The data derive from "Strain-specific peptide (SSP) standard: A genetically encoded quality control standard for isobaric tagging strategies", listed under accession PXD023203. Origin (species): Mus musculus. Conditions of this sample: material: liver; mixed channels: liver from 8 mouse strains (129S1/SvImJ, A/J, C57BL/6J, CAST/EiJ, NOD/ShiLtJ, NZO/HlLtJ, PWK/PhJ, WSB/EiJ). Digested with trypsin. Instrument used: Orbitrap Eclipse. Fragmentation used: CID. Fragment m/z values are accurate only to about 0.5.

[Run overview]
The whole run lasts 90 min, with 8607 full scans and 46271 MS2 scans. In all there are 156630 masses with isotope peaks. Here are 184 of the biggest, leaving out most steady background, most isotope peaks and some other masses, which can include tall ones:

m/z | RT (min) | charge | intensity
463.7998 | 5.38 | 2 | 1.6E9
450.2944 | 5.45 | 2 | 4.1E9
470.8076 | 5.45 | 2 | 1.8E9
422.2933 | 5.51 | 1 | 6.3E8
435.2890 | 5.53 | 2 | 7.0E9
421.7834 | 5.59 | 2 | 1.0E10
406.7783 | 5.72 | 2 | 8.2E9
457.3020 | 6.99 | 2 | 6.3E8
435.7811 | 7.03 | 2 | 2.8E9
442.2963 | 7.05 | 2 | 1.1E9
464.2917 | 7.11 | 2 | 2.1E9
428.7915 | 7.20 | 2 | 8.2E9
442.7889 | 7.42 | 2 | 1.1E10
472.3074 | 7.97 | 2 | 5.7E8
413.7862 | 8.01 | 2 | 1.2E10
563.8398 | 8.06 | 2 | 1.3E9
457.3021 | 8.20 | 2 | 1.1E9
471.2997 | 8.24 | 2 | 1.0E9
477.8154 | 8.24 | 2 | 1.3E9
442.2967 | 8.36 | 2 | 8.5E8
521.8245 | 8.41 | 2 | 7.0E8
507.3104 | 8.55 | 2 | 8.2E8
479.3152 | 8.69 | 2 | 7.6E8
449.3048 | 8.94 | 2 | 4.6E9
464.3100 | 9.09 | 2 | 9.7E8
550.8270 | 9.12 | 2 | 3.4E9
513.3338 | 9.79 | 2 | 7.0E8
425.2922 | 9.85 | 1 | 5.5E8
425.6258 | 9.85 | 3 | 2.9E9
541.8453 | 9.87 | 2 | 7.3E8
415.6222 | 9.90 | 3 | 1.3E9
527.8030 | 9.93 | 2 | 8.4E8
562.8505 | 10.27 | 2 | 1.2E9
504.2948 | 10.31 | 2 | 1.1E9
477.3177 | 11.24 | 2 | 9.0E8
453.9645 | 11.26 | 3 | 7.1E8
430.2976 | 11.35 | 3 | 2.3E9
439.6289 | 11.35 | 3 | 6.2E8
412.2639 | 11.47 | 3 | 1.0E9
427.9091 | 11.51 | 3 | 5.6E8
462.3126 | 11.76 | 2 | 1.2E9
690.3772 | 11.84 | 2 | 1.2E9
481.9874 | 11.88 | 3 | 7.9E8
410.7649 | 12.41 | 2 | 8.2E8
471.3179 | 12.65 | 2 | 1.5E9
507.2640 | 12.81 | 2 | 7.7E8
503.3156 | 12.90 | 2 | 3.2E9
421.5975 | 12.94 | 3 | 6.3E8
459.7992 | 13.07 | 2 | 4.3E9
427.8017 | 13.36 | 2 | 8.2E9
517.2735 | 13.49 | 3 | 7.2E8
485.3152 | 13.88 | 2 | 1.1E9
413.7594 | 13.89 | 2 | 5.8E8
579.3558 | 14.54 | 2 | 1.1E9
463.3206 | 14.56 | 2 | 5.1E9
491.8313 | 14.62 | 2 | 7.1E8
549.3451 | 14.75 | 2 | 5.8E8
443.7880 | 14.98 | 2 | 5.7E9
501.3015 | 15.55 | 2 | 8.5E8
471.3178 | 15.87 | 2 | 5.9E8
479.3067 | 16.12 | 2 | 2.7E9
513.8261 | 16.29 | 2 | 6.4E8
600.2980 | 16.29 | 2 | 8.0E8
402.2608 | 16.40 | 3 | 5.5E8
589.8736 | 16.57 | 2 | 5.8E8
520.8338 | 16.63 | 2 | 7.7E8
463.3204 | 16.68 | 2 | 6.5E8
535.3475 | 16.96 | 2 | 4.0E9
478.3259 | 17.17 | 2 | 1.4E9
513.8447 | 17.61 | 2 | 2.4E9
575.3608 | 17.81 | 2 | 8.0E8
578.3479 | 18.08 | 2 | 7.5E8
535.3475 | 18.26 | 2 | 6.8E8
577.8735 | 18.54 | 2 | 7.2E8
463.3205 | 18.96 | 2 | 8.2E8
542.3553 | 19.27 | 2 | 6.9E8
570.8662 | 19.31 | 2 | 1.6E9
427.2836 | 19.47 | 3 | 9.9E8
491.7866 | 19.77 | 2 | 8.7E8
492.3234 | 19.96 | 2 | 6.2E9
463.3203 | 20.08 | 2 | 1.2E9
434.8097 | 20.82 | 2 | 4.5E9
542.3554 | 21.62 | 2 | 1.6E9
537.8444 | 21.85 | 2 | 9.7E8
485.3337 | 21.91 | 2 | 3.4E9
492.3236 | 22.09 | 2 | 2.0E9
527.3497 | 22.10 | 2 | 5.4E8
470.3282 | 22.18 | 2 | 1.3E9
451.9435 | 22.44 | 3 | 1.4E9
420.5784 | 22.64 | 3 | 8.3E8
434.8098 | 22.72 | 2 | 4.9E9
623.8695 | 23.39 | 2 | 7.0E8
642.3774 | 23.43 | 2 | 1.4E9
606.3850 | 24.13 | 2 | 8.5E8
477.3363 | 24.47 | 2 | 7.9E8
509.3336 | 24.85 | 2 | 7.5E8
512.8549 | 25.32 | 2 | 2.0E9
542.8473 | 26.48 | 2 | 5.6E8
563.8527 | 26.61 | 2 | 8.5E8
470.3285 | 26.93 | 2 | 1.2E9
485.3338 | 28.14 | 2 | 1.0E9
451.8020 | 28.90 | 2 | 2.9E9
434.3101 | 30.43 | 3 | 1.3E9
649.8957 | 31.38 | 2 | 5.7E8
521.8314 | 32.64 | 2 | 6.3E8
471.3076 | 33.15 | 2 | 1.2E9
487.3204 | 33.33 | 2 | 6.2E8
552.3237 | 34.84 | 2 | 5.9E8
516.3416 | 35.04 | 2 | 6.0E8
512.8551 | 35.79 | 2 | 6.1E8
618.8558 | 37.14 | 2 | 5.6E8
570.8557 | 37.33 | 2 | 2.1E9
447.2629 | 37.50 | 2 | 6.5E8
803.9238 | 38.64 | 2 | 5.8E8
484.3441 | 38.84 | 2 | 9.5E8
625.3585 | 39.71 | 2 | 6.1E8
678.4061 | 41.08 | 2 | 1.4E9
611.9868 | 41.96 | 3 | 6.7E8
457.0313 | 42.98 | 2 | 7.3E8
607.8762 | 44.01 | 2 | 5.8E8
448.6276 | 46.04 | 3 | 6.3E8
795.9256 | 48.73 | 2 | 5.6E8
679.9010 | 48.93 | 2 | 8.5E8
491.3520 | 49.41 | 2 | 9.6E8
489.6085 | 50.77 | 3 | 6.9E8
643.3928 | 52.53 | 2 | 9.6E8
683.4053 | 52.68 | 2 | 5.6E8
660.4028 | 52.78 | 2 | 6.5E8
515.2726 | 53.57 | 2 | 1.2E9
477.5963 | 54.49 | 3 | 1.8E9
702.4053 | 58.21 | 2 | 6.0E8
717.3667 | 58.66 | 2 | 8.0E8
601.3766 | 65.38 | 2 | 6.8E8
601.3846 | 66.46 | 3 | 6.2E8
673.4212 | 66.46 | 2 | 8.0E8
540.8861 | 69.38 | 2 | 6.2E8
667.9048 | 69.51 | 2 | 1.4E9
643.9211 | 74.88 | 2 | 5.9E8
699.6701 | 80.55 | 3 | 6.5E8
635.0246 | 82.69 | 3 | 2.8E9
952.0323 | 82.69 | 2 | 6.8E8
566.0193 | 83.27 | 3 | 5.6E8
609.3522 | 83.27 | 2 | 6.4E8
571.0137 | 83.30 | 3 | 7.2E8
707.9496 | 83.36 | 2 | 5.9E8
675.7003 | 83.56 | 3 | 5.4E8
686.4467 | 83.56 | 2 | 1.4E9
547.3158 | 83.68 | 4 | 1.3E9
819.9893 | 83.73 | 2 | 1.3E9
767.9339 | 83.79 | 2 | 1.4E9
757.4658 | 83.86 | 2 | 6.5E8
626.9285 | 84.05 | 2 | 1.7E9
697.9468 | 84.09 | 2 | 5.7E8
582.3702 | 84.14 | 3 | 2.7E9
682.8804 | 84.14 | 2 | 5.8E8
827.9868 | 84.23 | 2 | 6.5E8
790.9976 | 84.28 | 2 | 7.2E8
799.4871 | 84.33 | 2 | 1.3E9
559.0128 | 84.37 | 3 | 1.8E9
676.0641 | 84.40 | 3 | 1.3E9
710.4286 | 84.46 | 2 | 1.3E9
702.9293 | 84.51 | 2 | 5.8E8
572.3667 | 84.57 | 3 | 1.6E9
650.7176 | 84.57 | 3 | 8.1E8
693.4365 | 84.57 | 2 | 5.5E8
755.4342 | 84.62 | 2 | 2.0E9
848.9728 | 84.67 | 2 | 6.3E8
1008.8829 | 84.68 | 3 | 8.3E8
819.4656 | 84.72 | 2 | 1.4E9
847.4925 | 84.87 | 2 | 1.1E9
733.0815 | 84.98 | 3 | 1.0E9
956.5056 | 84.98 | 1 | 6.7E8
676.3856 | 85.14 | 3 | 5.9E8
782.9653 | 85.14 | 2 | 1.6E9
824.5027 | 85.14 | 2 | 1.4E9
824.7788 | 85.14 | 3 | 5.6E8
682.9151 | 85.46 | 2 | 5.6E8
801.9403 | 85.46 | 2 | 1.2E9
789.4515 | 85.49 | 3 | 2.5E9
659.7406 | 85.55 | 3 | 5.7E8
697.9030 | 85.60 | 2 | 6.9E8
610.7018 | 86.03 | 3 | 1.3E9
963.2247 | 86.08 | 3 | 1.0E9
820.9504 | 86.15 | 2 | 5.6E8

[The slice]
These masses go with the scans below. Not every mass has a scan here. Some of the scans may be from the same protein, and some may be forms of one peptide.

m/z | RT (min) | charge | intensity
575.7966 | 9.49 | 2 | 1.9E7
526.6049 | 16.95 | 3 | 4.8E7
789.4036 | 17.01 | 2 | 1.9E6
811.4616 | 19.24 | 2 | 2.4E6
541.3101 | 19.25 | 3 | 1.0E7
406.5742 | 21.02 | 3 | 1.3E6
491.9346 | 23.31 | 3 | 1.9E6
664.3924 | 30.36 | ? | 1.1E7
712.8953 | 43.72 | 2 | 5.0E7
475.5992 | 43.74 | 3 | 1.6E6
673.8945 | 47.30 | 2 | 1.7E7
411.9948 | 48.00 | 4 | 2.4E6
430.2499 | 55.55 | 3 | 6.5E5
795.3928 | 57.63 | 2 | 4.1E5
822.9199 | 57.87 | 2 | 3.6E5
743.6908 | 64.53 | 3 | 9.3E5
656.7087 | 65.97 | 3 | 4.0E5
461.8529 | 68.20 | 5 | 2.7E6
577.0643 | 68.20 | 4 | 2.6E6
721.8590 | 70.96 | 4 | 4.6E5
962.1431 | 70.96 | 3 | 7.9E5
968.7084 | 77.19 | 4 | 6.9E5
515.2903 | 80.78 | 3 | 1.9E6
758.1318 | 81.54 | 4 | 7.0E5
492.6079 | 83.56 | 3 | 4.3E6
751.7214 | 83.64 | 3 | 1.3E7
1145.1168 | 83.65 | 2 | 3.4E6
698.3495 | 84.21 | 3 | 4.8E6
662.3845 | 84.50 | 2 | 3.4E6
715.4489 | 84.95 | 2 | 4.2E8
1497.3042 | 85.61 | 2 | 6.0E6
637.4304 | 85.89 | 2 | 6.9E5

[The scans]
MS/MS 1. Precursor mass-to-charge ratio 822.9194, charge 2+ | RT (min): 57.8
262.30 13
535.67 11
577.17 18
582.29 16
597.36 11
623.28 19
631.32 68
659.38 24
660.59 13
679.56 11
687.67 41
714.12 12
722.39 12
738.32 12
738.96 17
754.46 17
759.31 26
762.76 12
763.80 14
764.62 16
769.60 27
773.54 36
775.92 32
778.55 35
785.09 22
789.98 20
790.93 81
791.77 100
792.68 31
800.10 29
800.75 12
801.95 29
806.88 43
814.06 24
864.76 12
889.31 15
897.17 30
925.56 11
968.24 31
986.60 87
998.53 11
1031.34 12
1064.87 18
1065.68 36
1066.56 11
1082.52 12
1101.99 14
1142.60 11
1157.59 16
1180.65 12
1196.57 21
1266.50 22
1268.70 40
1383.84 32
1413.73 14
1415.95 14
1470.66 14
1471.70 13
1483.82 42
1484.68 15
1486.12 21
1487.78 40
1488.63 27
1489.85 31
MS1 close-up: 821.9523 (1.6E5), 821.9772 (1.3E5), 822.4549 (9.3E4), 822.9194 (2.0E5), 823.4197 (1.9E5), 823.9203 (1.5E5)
Fragment ions: 262.30 = y2 | 659.38 = b4 | 814.06 = parent-H2O^2 | 889.31 = y8 | 986.60 = y9 | 1082.52 = y10-NH3 | 1196.57 = y11 | 1268.70 = b10 | 1383.84 = b11 | 1470.66 = b12 | 1471.70 = b12+i
Sequences that fit:
1. [TMTpro]-SGPLPPGGWDDSR (confident, 99%)

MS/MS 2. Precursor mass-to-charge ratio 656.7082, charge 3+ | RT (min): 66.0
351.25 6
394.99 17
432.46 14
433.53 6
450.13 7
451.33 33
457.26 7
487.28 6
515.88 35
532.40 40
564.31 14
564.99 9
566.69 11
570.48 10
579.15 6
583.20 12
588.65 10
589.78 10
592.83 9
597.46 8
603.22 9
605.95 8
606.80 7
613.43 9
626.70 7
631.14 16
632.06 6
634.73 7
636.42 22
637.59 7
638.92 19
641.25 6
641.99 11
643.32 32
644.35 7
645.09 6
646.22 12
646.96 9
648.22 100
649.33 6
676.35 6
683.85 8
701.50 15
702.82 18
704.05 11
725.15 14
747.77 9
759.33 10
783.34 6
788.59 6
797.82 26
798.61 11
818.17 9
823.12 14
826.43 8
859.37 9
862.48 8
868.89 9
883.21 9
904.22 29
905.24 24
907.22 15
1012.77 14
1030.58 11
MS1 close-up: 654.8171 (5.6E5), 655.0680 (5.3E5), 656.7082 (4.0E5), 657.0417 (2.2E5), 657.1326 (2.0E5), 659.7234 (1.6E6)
Fragment ions: 351.25 = y3^2 | 451.33 = y1 | 457.26 = b2-H2O | 564.31 = y2 | 570.48 = b8^2 | 646.22 = y8^2 | 701.50 = y3 | 702.82 = b10^2 | 747.77 = y10^2 | 759.33 = b11^2
Sequences that fit:
1. [TMTpro]-GLTTTEMTQHLK[TMTpro] (leaning, 70%)
2. something unlisted (doubtful, 30%)

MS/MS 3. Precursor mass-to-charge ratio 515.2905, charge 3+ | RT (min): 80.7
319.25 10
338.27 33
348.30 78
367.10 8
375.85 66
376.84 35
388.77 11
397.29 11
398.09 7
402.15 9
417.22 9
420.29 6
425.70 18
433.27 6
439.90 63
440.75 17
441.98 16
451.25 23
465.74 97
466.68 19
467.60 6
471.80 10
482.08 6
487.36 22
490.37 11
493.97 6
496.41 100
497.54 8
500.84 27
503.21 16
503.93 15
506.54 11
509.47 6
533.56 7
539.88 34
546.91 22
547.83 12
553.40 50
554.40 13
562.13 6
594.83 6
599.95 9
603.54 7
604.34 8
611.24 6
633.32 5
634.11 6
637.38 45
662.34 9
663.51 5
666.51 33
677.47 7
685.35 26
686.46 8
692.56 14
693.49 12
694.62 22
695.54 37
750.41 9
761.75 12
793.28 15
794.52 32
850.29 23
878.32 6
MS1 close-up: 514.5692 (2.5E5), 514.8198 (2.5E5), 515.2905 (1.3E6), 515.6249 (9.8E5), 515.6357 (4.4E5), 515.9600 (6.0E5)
Fragment ions: 338.27 = y2 | 439.90 = b5^2 | 490.37 = b2 | 496.41 = b6^2 | 539.88 = b7^2 | 553.40 = y4 | 554.40 = y4+i | 637.38 = b3 | 666.51 = y5 | 685.35 = b9^2 | 750.41 = b4 | 794.52 = y6
Sequences that fit:
1. [TMTpro]-GQFLQLSQYR (confident, 99%)

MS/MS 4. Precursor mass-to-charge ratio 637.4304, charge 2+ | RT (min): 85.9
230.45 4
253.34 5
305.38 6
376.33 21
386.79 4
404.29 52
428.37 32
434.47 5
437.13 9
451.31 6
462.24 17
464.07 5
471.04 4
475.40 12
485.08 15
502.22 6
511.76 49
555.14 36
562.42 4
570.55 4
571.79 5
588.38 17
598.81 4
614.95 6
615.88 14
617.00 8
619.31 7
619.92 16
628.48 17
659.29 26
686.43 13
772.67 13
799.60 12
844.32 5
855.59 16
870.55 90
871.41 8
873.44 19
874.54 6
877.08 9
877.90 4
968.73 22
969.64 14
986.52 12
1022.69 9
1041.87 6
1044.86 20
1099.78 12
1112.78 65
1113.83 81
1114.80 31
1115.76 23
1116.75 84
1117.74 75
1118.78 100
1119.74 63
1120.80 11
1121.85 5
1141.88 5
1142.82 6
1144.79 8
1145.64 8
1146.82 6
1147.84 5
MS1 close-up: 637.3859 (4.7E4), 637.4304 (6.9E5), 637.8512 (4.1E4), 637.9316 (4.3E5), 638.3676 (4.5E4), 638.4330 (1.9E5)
Fragment ions: 376.33 = a1 | 404.29 = b1 | 475.40 = b2 | 502.22 = y4 | 588.38 = b3 | 628.48 = parent-H2O^2 | 659.29 = b4 | 686.43 = y6 | 799.60 = y7 | 855.59 = b6-H2O | 870.55 = y8 | 871.41 = y8+i | 873.44 = b6 | 874.54 = b6+i | 986.52 = b7 | 1099.78 = b8
Sequences that fit:
1. [TMTpro]-VALALTLLR (confident, 99%)

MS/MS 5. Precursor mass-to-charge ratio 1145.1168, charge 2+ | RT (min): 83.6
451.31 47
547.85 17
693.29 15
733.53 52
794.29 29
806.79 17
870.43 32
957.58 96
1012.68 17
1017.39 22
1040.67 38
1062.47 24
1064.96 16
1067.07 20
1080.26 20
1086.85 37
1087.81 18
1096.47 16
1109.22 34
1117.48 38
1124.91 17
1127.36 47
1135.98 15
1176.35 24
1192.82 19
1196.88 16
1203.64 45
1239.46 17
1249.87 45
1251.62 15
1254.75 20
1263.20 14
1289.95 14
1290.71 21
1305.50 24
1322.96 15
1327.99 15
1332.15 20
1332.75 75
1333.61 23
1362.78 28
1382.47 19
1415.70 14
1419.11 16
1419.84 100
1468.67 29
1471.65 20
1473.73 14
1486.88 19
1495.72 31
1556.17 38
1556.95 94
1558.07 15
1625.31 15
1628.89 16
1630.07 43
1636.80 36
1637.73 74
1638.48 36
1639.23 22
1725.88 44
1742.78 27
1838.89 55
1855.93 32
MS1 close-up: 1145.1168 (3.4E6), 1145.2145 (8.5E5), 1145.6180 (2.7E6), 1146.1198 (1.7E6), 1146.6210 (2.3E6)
Fragment ions: 451.31 = y1 | 693.29 = y3 | 733.53 = b4 | 794.29 = y4 | 870.43 = b5 | 957.58 = y5 | 1040.67 = b7 | 1086.85 = y6 | 1087.81 = y6+i | 1135.98 = parent-H2O^2 | 1203.64 = b8 | 1249.87 = y7 | 1332.75 = b9 | 1333.61 = b9+i | 1362.78 = y8 | 1419.84 = y9 | 1495.72 = b10 | 1556.95 = y10 | 1558.07 = y10+i | 1725.88 = b12 | 1742.78 = y12 | 1838.89 = b13 | 1855.93 = y13
Sequences that fit:
1. [TMTpro]-ELGEHGLYEYTELK[TMTpro] (confident, 99%)

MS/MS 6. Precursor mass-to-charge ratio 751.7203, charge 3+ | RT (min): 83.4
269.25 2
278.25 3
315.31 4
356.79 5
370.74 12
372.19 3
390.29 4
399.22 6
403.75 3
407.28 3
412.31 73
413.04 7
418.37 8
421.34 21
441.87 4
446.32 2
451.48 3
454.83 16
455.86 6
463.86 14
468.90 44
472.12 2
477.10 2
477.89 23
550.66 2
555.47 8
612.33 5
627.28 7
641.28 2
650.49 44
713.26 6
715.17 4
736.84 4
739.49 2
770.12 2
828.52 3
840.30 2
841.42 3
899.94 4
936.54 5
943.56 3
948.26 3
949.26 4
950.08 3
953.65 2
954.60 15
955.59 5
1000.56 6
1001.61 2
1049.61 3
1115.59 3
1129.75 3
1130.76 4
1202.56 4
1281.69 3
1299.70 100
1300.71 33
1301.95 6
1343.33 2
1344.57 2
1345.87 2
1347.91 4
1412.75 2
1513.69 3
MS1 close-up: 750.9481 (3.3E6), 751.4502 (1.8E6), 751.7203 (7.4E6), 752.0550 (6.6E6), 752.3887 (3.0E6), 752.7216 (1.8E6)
Fragment ions: 278.25 = b2^2 | 370.74 = b4^2 | 390.29 = a1 | 412.31 = b5-H2O^2 | 418.37 = b1 | 421.34 = b5^2 or y3-H2O | 468.90 = b6-H2O^2 | 477.89 = b6^2 | 555.47 = b2 | 650.49 = y11^2 | 770.12 = b12^2 | 828.52 = y6 | 936.54 = b6-H2O | 943.56 = y7 | 954.60 = b6 | 955.59 = b6+i | 1000.56 = y8 | 1001.61 = y8+i | 1115.59 = y9 | 1202.56 = y10 | 1281.69 = y11-H2O | 1299.70 = y11 | 1300.71 = y11+i | 1412.75 = y12 | 1513.69 = y13
Sequences that fit:
1. [TMTpro]-IHGQTIPSDGDIFT[Formyl]YTR (tentative, 45%)
2. [TMTpro]-IHGQTIPSDGDIFTYT[Formyl]R (tentative, 40%)
3. something unlisted (doubtful, 15%)

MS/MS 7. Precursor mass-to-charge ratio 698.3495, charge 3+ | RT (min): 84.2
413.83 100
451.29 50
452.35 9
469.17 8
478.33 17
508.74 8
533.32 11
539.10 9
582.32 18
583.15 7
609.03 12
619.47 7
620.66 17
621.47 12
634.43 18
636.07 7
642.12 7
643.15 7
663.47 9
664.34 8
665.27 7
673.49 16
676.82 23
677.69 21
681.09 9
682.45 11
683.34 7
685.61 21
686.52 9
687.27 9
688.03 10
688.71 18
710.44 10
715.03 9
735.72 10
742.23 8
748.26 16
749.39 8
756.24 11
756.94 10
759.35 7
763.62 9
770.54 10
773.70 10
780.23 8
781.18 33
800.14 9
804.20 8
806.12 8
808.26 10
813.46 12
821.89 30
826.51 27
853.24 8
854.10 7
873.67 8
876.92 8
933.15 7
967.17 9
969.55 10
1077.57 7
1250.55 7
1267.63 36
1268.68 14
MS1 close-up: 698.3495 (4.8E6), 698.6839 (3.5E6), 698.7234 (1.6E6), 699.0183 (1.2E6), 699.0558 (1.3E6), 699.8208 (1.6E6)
Fragment ions: 413.83 = y4^2 | 451.29 = y1 | 452.35 = y1+i | 478.33 = y5^2 | 533.32 = b4 | 582.32 = y2 | 583.15 = y2+i | 609.03 = y7^2 | 634.43 = b10^2 | 673.49 = y8^2 | 748.26 = b6 | 749.39 = b6+i | 756.24 = b12^2 | 781.18 = y10^2 | 821.89 = b13^2 | 826.51 = y4 | 1250.55 = b10-NH3 | 1267.63 = b10 | 1268.68 = b10+i
Sequences that fit:
1. YQLQSQENFEPFMK[TMTpro] (confident, 99%)

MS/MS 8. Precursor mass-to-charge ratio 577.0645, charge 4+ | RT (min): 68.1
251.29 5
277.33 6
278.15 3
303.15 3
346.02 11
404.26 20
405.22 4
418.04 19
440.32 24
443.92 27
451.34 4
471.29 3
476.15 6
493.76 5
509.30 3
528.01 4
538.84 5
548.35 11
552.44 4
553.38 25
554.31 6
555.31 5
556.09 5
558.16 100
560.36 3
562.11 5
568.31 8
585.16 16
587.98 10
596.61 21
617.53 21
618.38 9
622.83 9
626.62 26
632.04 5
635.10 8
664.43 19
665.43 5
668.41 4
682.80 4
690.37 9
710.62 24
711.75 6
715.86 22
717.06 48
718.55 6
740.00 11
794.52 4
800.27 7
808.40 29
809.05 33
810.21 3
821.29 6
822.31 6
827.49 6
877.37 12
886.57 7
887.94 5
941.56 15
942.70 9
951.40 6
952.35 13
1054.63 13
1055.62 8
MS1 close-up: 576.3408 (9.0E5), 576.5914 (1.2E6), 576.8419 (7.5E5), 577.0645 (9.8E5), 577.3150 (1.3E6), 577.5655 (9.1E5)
Fragment ions: 277.33 = y4^2 | 303.15 = y2 | 346.02 = y5^2 | 404.26 = b1 | 405.22 = b1+i | 418.04 = y10^3 | 440.32 = y3 | 443.92 = y7^2 | 509.30 = y8^2 | 548.35 = y13^3 | 553.38 = y4 | 554.31 = y4+i | 558.16 = y9^2 | 585.16 = b12^3 | 596.61 = b7^2 | 622.83 = b13^3 | 626.62 = y10^2 | 664.43 = b3 | 665.43 = b3+i | 690.37 = y5 | 710.62 = b9^2 | 740.00 = y12^2 | 808.40 = b11^2 | 827.49 = b4 | 877.37 = b12^2 | 886.57 = y7 | 941.56 = b5 | 942.70 = b5+i | 1054.63 = b6 | 1055.62 = b6+i
Sequences that fit:
1. [TMTpro]-VPYYNIHPMPVHLHQR (confident, 99%)

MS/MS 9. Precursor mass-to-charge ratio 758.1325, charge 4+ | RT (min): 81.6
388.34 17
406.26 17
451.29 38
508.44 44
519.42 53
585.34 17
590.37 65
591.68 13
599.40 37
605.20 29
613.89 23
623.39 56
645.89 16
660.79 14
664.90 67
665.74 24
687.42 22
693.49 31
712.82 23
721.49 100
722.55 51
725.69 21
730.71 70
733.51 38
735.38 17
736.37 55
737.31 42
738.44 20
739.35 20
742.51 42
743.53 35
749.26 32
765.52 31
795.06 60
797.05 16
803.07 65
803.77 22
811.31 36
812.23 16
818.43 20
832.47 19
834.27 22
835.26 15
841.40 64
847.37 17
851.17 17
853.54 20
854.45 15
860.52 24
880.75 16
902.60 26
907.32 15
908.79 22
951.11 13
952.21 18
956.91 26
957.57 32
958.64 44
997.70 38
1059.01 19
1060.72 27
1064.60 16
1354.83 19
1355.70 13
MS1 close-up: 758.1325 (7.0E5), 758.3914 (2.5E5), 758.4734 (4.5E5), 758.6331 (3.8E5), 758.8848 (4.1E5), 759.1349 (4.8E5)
Fragment ions: 451.29 = y1 | 508.44 = y2 | 599.40 = b8^2 | 613.89 = y8^2 | 623.39 = y3 | 664.90 = b9^2 | 693.49 = b15^3 | 721.49 = b10^2 | 733.51 = y16^3 | 736.37 = y4 | 765.52 = b17^3 | 795.06 = y11^2 | 803.07 = b18^3 | 832.47 = b5 | 834.27 = b12^2 | 841.40 = b19^3 | 860.52 = b20^3 | 902.60 = b13^2 | 1060.72 = b7
Sequences that fit:
1. [TMTpro]-LQNGDLDHMIPQHC[Carbamidomethyl]NSELDGK[TMTpro] (confident, 99%)

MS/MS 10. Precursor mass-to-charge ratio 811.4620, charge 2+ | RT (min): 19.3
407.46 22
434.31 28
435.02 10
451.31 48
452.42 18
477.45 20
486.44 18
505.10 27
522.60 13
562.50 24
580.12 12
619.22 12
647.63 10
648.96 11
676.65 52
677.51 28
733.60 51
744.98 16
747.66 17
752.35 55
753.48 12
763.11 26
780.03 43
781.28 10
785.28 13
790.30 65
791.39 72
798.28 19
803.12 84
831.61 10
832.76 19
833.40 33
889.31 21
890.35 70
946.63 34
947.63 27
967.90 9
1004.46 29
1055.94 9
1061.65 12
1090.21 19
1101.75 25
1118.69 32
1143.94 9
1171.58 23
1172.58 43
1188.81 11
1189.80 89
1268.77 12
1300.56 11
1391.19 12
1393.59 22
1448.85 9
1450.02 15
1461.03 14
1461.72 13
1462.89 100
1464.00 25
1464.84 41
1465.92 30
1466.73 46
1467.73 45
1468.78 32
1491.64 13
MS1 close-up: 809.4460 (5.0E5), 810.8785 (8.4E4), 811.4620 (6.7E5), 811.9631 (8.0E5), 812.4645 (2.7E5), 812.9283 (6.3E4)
Fragment ions: 434.31 = b1 | 451.31 = y1 | 452.42 = y1+i | 477.45 = a2 | 522.60 = y2 | 562.50 = b3 | 619.22 = b4 | 676.65 = y4 or b5 | 733.60 = y5 | 790.30 = y6 | 946.63 = y8 | 1171.58 = b12 | 1188.81 = y12
Sequences that fit:
1. [TMTpro]-EAGGGGVGGPGAK[TMTpro] (confident, 99%)

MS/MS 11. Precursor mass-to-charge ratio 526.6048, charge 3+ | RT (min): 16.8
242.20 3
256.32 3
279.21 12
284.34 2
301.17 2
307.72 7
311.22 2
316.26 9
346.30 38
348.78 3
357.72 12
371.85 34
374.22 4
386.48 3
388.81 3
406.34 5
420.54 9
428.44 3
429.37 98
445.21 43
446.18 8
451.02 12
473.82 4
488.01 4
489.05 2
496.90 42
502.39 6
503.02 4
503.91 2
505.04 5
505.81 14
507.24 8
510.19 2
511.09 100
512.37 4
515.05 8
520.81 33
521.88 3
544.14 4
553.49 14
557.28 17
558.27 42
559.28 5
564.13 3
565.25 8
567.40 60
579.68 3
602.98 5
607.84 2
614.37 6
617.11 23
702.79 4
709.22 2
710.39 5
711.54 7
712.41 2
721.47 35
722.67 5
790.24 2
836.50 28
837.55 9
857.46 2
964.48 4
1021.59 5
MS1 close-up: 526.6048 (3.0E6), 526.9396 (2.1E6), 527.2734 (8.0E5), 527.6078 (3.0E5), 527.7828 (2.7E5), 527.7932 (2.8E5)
Fragment ions: 279.21 = b2^2 | 346.30 = y3 | 371.85 = b4^2 | 420.54 = b5-H2O^2 or b1 | 429.37 = b5^2 | 445.21 = y4 | 446.18 = y4+i | 511.09 = b6^2 | 520.81 = parent-H2O^3 | 557.28 = b2 | 558.27 = y5 | 559.28 = y5+i | 567.40 = b7^2 | 614.37 = b3 | 617.11 = b8^2 | 721.47 = y6 | 836.50 = y7 | 837.55 = y7+i | 857.46 = b5 | 964.48 = y8 | 1021.59 = y9
Sequences that fit:
1. [TMTpro]-S[Formyl]HGQDYLVGNR (fairly confident, 90%)

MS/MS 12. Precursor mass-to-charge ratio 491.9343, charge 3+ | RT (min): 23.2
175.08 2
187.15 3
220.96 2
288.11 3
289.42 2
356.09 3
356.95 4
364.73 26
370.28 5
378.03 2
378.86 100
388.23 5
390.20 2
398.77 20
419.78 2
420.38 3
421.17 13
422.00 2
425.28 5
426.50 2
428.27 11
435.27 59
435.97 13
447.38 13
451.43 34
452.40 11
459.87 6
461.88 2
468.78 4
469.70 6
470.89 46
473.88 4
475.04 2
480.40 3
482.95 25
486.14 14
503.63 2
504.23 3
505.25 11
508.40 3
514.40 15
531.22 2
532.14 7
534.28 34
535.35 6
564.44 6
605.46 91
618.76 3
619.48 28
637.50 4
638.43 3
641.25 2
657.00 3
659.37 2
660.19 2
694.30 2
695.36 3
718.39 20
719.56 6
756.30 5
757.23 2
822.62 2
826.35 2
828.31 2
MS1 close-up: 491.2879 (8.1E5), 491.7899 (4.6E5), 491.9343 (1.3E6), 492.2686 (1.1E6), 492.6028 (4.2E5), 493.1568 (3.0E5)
Fragment ions: 378.86 = b3^2 | 428.27 = y9^2 | 435.27 = b4^2 | 447.38 = y5 | 470.89 = b5^2 | 486.14 = parent-H2O^3 | 514.40 = b6^2 | 534.28 = y6 | 535.35 = y6+i | 605.46 = y7 | 619.48 = b2 | 718.39 = y8 | 719.56 = y8+i
Sequences that fit:
1. [TMTpro]-WQHLASGGSAR (confident, 99%)

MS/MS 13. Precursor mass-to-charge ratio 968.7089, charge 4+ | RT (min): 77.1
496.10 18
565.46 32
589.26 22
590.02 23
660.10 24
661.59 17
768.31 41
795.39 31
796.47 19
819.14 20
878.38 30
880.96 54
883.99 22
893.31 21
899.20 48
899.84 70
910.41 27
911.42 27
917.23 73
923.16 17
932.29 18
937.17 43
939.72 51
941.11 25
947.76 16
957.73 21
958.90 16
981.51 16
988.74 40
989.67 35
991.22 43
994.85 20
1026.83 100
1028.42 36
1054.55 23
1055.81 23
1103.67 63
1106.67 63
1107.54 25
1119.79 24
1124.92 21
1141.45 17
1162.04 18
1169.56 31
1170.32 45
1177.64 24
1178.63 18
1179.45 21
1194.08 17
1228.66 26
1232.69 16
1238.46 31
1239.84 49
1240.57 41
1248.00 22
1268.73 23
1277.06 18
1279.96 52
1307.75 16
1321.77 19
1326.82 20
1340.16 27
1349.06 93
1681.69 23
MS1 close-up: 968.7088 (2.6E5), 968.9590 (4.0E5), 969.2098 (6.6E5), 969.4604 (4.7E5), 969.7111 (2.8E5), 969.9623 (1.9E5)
Fragment ions: 565.46 = y2 | 589.26 = y8^2 | 795.39 = y4 | 796.47 = y4+i | 878.38 = b5 | 893.31 = y5-NH3 | 910.41 = y5 | 939.72 = y14^2 | 947.76 = b14^2 | 981.51 = y6 | 1054.55 = y16^2 | 1106.67 = b7 | 1107.54 = b7+i | 1141.45 = b18-H2O^2 | 1169.56 = y18^2 | 1177.64 = y8 | 1178.63 = y8+i | 1279.96 = b20^2 | 1321.77 = b9
Sequences that fit:
1. [TMTpro]-DELTDLDQSNVTEETPEGEEHPVADTENK[TMTpro] plus a sodium ion in place of a proton (+21.982 Da), site not determined (tentative, 40%)
2. something unlisted (tentative, 60%)

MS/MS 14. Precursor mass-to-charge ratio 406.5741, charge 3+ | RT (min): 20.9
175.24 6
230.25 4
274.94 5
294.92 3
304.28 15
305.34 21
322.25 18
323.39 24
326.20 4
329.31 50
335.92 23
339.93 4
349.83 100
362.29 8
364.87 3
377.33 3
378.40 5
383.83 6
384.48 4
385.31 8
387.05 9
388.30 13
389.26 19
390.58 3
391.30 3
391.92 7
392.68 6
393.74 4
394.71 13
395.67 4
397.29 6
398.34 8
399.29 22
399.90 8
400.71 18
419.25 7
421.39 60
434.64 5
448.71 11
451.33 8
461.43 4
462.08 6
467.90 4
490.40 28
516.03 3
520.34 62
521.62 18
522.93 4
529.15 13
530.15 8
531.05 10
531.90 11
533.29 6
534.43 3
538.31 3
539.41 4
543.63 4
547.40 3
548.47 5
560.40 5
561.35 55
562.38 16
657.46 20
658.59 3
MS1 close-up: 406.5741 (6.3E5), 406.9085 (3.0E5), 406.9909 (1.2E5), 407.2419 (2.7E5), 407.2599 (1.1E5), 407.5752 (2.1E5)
Fragment ions: 175.24 = y1 | 304.28 = y2-H2O | 322.25 = y2 | 329.31 = y5^2 | 349.83 = b4^2 | 364.87 = y6^2 | 399.29 = b5^2 | 419.25 = b1 | 421.39 = y3 | 448.71 = b6^2 | 490.40 = b2 | 520.34 = y4 | 561.35 = b3 | 562.38 = b3+i | 657.46 = y5 | 658.59 = y5+i
Sequences that fit:
1. [TMTpro]-NAAHVVFR (confident, 99%)

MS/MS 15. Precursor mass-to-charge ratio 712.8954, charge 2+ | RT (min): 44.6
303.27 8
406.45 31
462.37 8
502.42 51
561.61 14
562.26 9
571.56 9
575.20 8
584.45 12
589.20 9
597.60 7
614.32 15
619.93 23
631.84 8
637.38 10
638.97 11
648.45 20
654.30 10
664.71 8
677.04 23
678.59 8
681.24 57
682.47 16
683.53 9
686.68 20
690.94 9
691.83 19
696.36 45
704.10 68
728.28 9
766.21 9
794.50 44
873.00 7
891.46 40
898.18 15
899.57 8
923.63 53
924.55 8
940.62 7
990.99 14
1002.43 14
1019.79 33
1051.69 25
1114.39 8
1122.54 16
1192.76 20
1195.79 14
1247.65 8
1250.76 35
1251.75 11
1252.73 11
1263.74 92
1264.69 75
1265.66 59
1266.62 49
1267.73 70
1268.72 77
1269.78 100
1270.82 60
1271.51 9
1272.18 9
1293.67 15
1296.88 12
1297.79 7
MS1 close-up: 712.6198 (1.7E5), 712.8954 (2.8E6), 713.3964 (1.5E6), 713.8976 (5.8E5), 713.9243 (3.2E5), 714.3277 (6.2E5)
Fragment ions: 303.27 = y2 | 406.45 = b1 | 502.42 = y4 | 614.32 = y5-NH3 | 704.10 = parent-H2O^2 | 794.50 = b4 | 891.46 = y7 | 923.63 = b5 | 924.55 = b5+i | 1019.79 = y8 | 1051.69 = b6 | 1122.54 = b7 | 1250.76 = b8 | 1251.75 = b8+i
Sequences that fit:
1. [TMTpro]-TQFLEQAQR (confident, 99%)

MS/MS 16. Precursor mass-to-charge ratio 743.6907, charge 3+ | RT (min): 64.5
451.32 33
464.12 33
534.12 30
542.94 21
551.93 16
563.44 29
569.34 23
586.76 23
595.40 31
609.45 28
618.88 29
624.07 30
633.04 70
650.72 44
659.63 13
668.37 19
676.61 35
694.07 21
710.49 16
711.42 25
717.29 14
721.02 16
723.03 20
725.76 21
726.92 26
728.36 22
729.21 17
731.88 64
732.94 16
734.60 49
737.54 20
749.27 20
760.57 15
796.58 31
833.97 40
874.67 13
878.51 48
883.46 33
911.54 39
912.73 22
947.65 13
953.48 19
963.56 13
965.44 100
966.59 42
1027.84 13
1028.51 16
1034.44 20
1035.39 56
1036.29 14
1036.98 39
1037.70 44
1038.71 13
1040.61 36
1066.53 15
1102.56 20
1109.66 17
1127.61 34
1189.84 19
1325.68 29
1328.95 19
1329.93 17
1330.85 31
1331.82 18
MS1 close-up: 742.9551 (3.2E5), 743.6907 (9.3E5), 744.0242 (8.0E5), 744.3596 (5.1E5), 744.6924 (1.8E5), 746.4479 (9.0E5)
Fragment ions: 464.12 = y4 | 542.94 = y9-H2O^2 | 551.93 = y9^2 | 563.44 = y5 | 569.34 = b2 | 595.40 = y10^2 | 624.07 = b8-H2O^2 | 633.04 = b8^2 | 668.37 = b3 | 676.61 = b9^2 | 717.29 = y12^2 | 731.88 = b10-H2O^2 | 796.58 = b4 | 833.97 = b11^2 | 874.67 = b12-H2O^2 | 878.51 = y7 | 883.46 = b12^2 | 911.54 = b5 | 912.73 = b5+i | 965.44 = y8 | 966.59 = y8+i | 1040.61 = b6 | 1102.56 = y9 | 1109.66 = b7-H2O | 1127.61 = b7
Sequences that fit:
1. [TMTpro]-YTVQDESHSEWVSCVR (confident, 99%)

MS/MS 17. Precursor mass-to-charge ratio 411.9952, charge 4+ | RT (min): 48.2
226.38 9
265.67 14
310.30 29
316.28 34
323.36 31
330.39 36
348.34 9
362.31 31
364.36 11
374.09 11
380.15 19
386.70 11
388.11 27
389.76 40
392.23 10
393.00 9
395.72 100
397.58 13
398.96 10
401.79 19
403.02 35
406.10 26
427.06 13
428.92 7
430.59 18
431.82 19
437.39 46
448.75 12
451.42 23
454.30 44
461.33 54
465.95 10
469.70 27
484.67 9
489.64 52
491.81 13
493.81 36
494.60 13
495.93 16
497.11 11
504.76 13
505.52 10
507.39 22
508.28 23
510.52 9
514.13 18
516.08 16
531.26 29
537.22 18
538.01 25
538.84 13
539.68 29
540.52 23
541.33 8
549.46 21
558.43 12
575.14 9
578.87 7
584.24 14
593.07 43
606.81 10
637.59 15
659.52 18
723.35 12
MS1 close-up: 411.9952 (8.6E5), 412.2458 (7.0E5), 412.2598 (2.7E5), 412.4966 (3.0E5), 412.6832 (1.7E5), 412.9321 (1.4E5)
Fragment ions: 362.31 = b1 | 395.72 = y8^3 | 437.39 = y5^2 | 451.42 = y1 | 461.33 = b2 | 493.81 = y6^2 | 504.76 = b7^2 | 508.28 = y2 | 558.43 = y7^2 | 593.07 = y8^2 | 637.59 = y3 | 659.52 = b4
Sequences that fit:
1. [TMTpro]-GVS[Dehydrated]EIVHEGK[TMTpro] (leaning, 70%)
2. [TMTpro]-GVSE[Dehydrated]IVHEGK[TMTpro] (doubtful, 15%)

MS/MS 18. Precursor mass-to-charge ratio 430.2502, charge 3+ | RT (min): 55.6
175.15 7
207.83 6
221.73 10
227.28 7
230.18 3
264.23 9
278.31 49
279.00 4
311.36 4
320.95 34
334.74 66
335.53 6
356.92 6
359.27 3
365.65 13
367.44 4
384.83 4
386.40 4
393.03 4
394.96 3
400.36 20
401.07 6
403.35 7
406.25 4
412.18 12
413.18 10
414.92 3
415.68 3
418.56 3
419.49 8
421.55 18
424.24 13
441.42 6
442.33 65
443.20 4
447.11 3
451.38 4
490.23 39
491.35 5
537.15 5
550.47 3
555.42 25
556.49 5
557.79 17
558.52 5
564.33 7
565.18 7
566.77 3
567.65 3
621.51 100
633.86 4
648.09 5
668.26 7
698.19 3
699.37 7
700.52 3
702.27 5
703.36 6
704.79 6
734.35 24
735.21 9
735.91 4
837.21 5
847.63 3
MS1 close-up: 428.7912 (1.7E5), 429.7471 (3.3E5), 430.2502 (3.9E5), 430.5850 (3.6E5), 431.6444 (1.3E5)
Fragment ions: 175.15 = y1 | 221.73 = b1^2 | 278.31 = b2^2 | 311.36 = y5^2 | 334.74 = b3^2 | 400.36 = b4^2 | 403.35 = y3 | 424.24 = y7^2 | 442.33 = b1 | 443.20 = b1+i | 490.23 = y4 | 491.35 = y4+i | 555.42 = b2 | 556.49 = b2+i | 557.79 = b7^2 | 621.51 = y5 | 734.35 = y6 | 735.21 = y6+i | 847.63 = y7
Sequences that fit:
1. [TMTpro]-HLLMSIDR (confident, 99%)

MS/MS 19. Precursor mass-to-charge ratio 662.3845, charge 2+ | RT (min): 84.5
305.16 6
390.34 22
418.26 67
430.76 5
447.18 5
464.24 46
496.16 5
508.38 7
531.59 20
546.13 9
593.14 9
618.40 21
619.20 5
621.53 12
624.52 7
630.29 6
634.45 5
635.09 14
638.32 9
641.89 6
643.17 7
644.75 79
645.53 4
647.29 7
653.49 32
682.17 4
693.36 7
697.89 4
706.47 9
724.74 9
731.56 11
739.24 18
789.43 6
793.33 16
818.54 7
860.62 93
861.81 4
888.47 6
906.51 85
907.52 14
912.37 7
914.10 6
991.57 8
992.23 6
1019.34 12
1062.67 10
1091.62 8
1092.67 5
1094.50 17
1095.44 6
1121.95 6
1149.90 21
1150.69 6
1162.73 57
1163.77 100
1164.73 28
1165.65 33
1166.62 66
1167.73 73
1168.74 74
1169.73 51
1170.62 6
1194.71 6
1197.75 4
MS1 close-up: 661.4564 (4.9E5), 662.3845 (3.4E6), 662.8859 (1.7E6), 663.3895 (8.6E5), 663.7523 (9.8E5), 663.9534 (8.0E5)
Fragment ions: 390.34 = a1 | 418.26 = b1 | 447.18 = y4-NH3 | 464.24 = y4 | 531.59 = b2 | 593.14 = y5 | 618.40 = b3 | 619.20 = b3+i | 653.49 = parent-H2O^2 | 706.47 = y6 | 731.56 = b4 | 793.33 = y7 | 860.62 = b5 | 861.81 = b5+i | 888.47 = y8-H2O | 906.51 = y8 | 907.52 = y8+i | 991.57 = b6 | 1062.67 = b7 | 1149.90 = b8
Sequences that fit:
1. [TMTpro]-ILSLEMASR (confident, 99%)

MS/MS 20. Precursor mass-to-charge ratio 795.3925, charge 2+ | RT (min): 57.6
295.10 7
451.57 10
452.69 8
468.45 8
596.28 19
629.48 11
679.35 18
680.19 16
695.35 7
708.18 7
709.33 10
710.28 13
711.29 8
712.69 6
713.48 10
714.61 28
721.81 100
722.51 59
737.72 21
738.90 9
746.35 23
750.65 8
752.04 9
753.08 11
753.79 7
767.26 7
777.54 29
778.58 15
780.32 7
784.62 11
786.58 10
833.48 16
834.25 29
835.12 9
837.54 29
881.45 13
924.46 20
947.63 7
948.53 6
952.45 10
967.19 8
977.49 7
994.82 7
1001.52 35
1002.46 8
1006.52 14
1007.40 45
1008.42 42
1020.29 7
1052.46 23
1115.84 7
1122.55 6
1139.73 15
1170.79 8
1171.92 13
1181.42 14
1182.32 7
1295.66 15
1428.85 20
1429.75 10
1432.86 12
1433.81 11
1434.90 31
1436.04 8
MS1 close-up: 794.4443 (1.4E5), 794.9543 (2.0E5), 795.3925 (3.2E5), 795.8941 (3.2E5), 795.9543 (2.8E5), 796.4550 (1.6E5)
Fragment ions: 295.10 = y2 | 468.45 = b1 | 596.28 = b2 | 709.33 = b3 | 753.08 = y6 | 786.58 = parent-H2O^2 | 837.54 = b4 | 881.45 = y7 | 924.46 = b5 | 977.49 = y8-NH3 | 1052.46 = b6 | 1122.55 = y9 | 1181.42 = b7 | 1182.32 = b7+i | 1295.66 = b8
Sequences that fit:
1. [TMTpro]-YQLQSQENFE (fairly confident, 90%)

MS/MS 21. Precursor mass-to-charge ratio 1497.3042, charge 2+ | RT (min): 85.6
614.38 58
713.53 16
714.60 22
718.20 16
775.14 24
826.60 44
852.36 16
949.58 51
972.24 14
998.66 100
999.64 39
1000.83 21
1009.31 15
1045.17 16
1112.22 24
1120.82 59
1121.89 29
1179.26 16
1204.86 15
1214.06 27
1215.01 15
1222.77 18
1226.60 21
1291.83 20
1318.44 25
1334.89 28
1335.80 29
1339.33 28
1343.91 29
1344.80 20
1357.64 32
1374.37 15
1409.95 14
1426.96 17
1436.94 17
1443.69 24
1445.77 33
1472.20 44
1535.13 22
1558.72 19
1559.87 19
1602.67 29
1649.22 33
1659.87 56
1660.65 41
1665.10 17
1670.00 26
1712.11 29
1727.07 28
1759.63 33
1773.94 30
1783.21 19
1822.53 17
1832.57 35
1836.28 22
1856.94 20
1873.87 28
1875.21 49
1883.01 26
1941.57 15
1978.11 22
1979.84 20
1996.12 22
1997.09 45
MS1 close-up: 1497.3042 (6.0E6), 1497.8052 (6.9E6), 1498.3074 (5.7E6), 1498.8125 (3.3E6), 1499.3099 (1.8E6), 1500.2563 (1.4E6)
Fragment ions: 614.38 = y2 | 713.53 = y3 | 826.60 = y4 | 998.66 = y6 | 999.64 = y6+i | 1120.82 = b8 | 1121.89 = b8+i | 1204.86 = b9-NH3 | 1334.89 = b10 | 1335.80 = b10+i | 1343.91 = y9 | 1344.80 = y9+i | 1426.96 = y10-H2O | 1558.72 = y11 | 1559.87 = y11+i | 1659.87 = y12 | 1873.87 = y14 | 1883.01 = b15 | 1978.11 = b16-H2O | 1996.12 = b16
Sequences that fit:
1. [TMTpro]-SVTELNGDTITNTMTLGDIVYK[TMTpro] (fairly confident, 90%)

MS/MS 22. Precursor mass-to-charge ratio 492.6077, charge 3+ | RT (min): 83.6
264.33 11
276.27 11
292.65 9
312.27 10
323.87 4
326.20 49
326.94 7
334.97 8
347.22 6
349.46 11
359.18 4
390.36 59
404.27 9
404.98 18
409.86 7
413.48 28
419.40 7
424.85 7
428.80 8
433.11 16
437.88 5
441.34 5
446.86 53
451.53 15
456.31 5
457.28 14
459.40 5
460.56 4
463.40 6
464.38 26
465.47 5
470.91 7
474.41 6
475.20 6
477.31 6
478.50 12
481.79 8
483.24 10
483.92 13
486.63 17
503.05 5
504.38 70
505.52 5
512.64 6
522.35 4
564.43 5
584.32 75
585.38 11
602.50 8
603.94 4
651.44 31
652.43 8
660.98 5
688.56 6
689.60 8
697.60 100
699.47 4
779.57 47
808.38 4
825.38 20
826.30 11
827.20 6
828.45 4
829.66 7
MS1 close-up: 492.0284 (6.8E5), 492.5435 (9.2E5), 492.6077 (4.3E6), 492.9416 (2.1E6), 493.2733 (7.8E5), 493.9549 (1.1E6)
Fragment ions: 264.33 = y4^2 | 292.65 = y5^2 | 349.46 = y6^2 | 390.36 = b4^2 | 413.48 = y7^2 | 446.86 = b5^2 | 504.38 = b2 | 505.52 = b2+i | 522.35 = y9^2 | 584.32 = y5 | 585.38 = y5+i | 651.44 = b3 or b9^2 | 697.60 = y6 | 779.57 = b4 | 825.38 = y7 | 826.30 = y7+i
Sequences that fit:
1. [TMTpro]-QAFQIGS[Dehydrated]PWR (fairly confident, 85%)
2. something unlisted (doubtful, 15%)

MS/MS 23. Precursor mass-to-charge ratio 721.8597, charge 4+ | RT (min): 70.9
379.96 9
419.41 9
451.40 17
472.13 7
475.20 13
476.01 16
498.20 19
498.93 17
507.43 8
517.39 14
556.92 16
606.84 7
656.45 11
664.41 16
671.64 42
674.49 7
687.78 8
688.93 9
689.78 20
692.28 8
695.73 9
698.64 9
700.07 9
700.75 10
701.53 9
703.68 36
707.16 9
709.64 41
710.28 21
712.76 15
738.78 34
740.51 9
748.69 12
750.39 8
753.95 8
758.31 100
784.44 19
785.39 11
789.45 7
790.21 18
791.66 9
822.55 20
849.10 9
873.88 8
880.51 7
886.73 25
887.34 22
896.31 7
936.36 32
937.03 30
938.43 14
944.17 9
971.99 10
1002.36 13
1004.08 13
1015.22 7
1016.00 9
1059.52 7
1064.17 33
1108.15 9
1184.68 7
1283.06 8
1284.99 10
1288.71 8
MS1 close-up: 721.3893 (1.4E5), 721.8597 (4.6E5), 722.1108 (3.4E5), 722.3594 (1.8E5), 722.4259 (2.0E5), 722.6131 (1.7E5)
Fragment ions: 475.20 = b2 | 507.43 = b8^2 | 517.39 = y5 | 671.64 = b4 or y19-H2O^3 | 700.75 = y13^2 | 709.64 = y20^3 | 738.78 = y21^3 | 740.51 = b5-H2O | 758.31 = y14^2 or b5 | 822.55 = y15^2 | 886.73 = y16^2 | 936.36 = y17^2 | 971.99 = y18^2 | 1064.17 = y20^2 | 1184.68 = b20^2
Sequences that fit:
1. [TMTpro]-AVPVSPSAVEEDEDEDGHTVVATAR (fairly confident, 90%)

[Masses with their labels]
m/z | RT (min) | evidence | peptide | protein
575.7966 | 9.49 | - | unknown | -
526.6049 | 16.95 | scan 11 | [TMTpro]-S[Formyl]HGQDYLVGNR | Gsta3 (or a close relative)
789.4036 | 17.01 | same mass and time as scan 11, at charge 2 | [TMTpro]-S[Formyl]HGQDYLVGNR | Gsta3 (or a close relative)
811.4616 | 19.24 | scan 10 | [TMTpro]-EAGGGGVGGPGAK[TMTpro] | Serbp1
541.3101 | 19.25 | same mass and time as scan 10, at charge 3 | [TMTpro]-EAGGGGVGGPGAK[TMTpro] | Serbp1
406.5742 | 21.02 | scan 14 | [TMTpro]-NAAHVVFR | Pyroxd2
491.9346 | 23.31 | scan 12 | [TMTpro]-WQHLASGGSAR | Cyp4f15
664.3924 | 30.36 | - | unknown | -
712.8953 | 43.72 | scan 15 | [TMTpro]-TQFLEQAQR | Soat2
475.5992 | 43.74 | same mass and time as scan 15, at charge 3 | [TMTpro]-TQFLEQAQR | Soat2
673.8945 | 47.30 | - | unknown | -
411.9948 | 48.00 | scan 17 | [TMTpro]-GVS[Dehydrated]EIVHEGK[TMTpro] (site uncertain) | Fabp1
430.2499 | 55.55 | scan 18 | [TMTpro]-HLLMSIDR | Mrps15
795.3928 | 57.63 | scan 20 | [TMTpro]-YQLQSQENFE | Fabp1
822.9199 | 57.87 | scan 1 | [TMTpro]-SGPLPPGGWDDSR | Slc33a1
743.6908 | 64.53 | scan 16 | [TMTpro]-YTVQDESHSEWVSCVR | Rack1
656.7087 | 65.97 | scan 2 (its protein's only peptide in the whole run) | [TMTpro]-GLTTTEMTQHLK[TMTpro] (uncertain) | Mx1, if the peptide is right (rests on one peptide)
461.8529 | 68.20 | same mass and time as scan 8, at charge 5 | [TMTpro]-VPYYNIHPMPVHLHQR | H6pd
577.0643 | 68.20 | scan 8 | [TMTpro]-VPYYNIHPMPVHLHQR | H6pd
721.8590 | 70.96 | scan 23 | [TMTpro]-AVPVSPSAVEEDEDEDGHTVVATAR | Tjp1
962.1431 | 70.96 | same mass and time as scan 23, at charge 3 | [TMTpro]-AVPVSPSAVEEDEDEDGHTVVATAR | Tjp1
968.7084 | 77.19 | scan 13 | [TMTpro]-DELTDLDQSNVTEETPEGEEHPVADTENK[TMTpro], carrying a sodium ion in place of a proton (+21.982 Da) at an undetermined site (only a guess) | a variant or close relative of Serbp1, if the peptide is right
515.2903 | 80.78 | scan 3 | [TMTpro]-GQFLQLSQYR | H6pd
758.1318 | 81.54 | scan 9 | [TMTpro]-LQNGDLDHMIPQHC[Carbamidomethyl]NSELDGK[TMTpro] | Slc39a14
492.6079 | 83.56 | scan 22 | [TMTpro]-QAFQIGS[Dehydrated]PWR | Aldh1a1 (or a close relative)
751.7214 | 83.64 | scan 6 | [TMTpro]-IHGQTIPSDGDIFT[Formyl]YTR (site uncertain) | Aldh1a1
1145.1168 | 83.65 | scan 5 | [TMTpro]-ELGEHGLYEYTELK[TMTpro] | Aldh1a1 (or a close relative)
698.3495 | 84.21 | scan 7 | YQLQSQENFEPFMK[TMTpro] | Fabp1
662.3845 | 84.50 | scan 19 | [TMTpro]-ILSLEMASR | Mrps15
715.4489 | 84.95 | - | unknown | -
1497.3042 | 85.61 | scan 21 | [TMTpro]-SVTELNGDTITNTMTLGDIVYK[TMTpro] | Fabp1
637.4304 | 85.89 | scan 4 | [TMTpro]-VALALTLLR | Cyp4f15 (or a close relative)

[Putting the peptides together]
- Scans 3 and 8: 2 peptides of GDH/6PGL endoplasmic bifunctional protein (H6pd, Q8CFX1). These scans cover residues 97-106 and 644-659 of its 789 residues.
- Scans 4 and 12: 2 peptides of Cytochrome P450 CYP4F15 (Cyp4f15, Q99N18). These scans cover residues 183-193 and 492-500 of its 534 residues. 1 of the peptides could also come from a close relative.
- Scans 5, 6 and 22: 3 peptides of Aldehyde dehydrogenase 1A1 (Aldh1a1, P24549). These scans cover residues 69-78, 140-156 and 477-490 of its 501 residues. 2 of the peptides could also come from a close relative.
- Scans 7, 17, 20 and 21: 4 peptides of Fatty acid-binding protein, liver (Fabp1, P12710). These scans cover residues 7-20, 37-46 and 100-121 of its 127 residues.
- Scans 18 and 19: 2 peptides of Small ribosomal subunit protein uS15m (Mrps15, Q9DC71). These scans cover residues 93-101 and 156-163 of its 258 residues.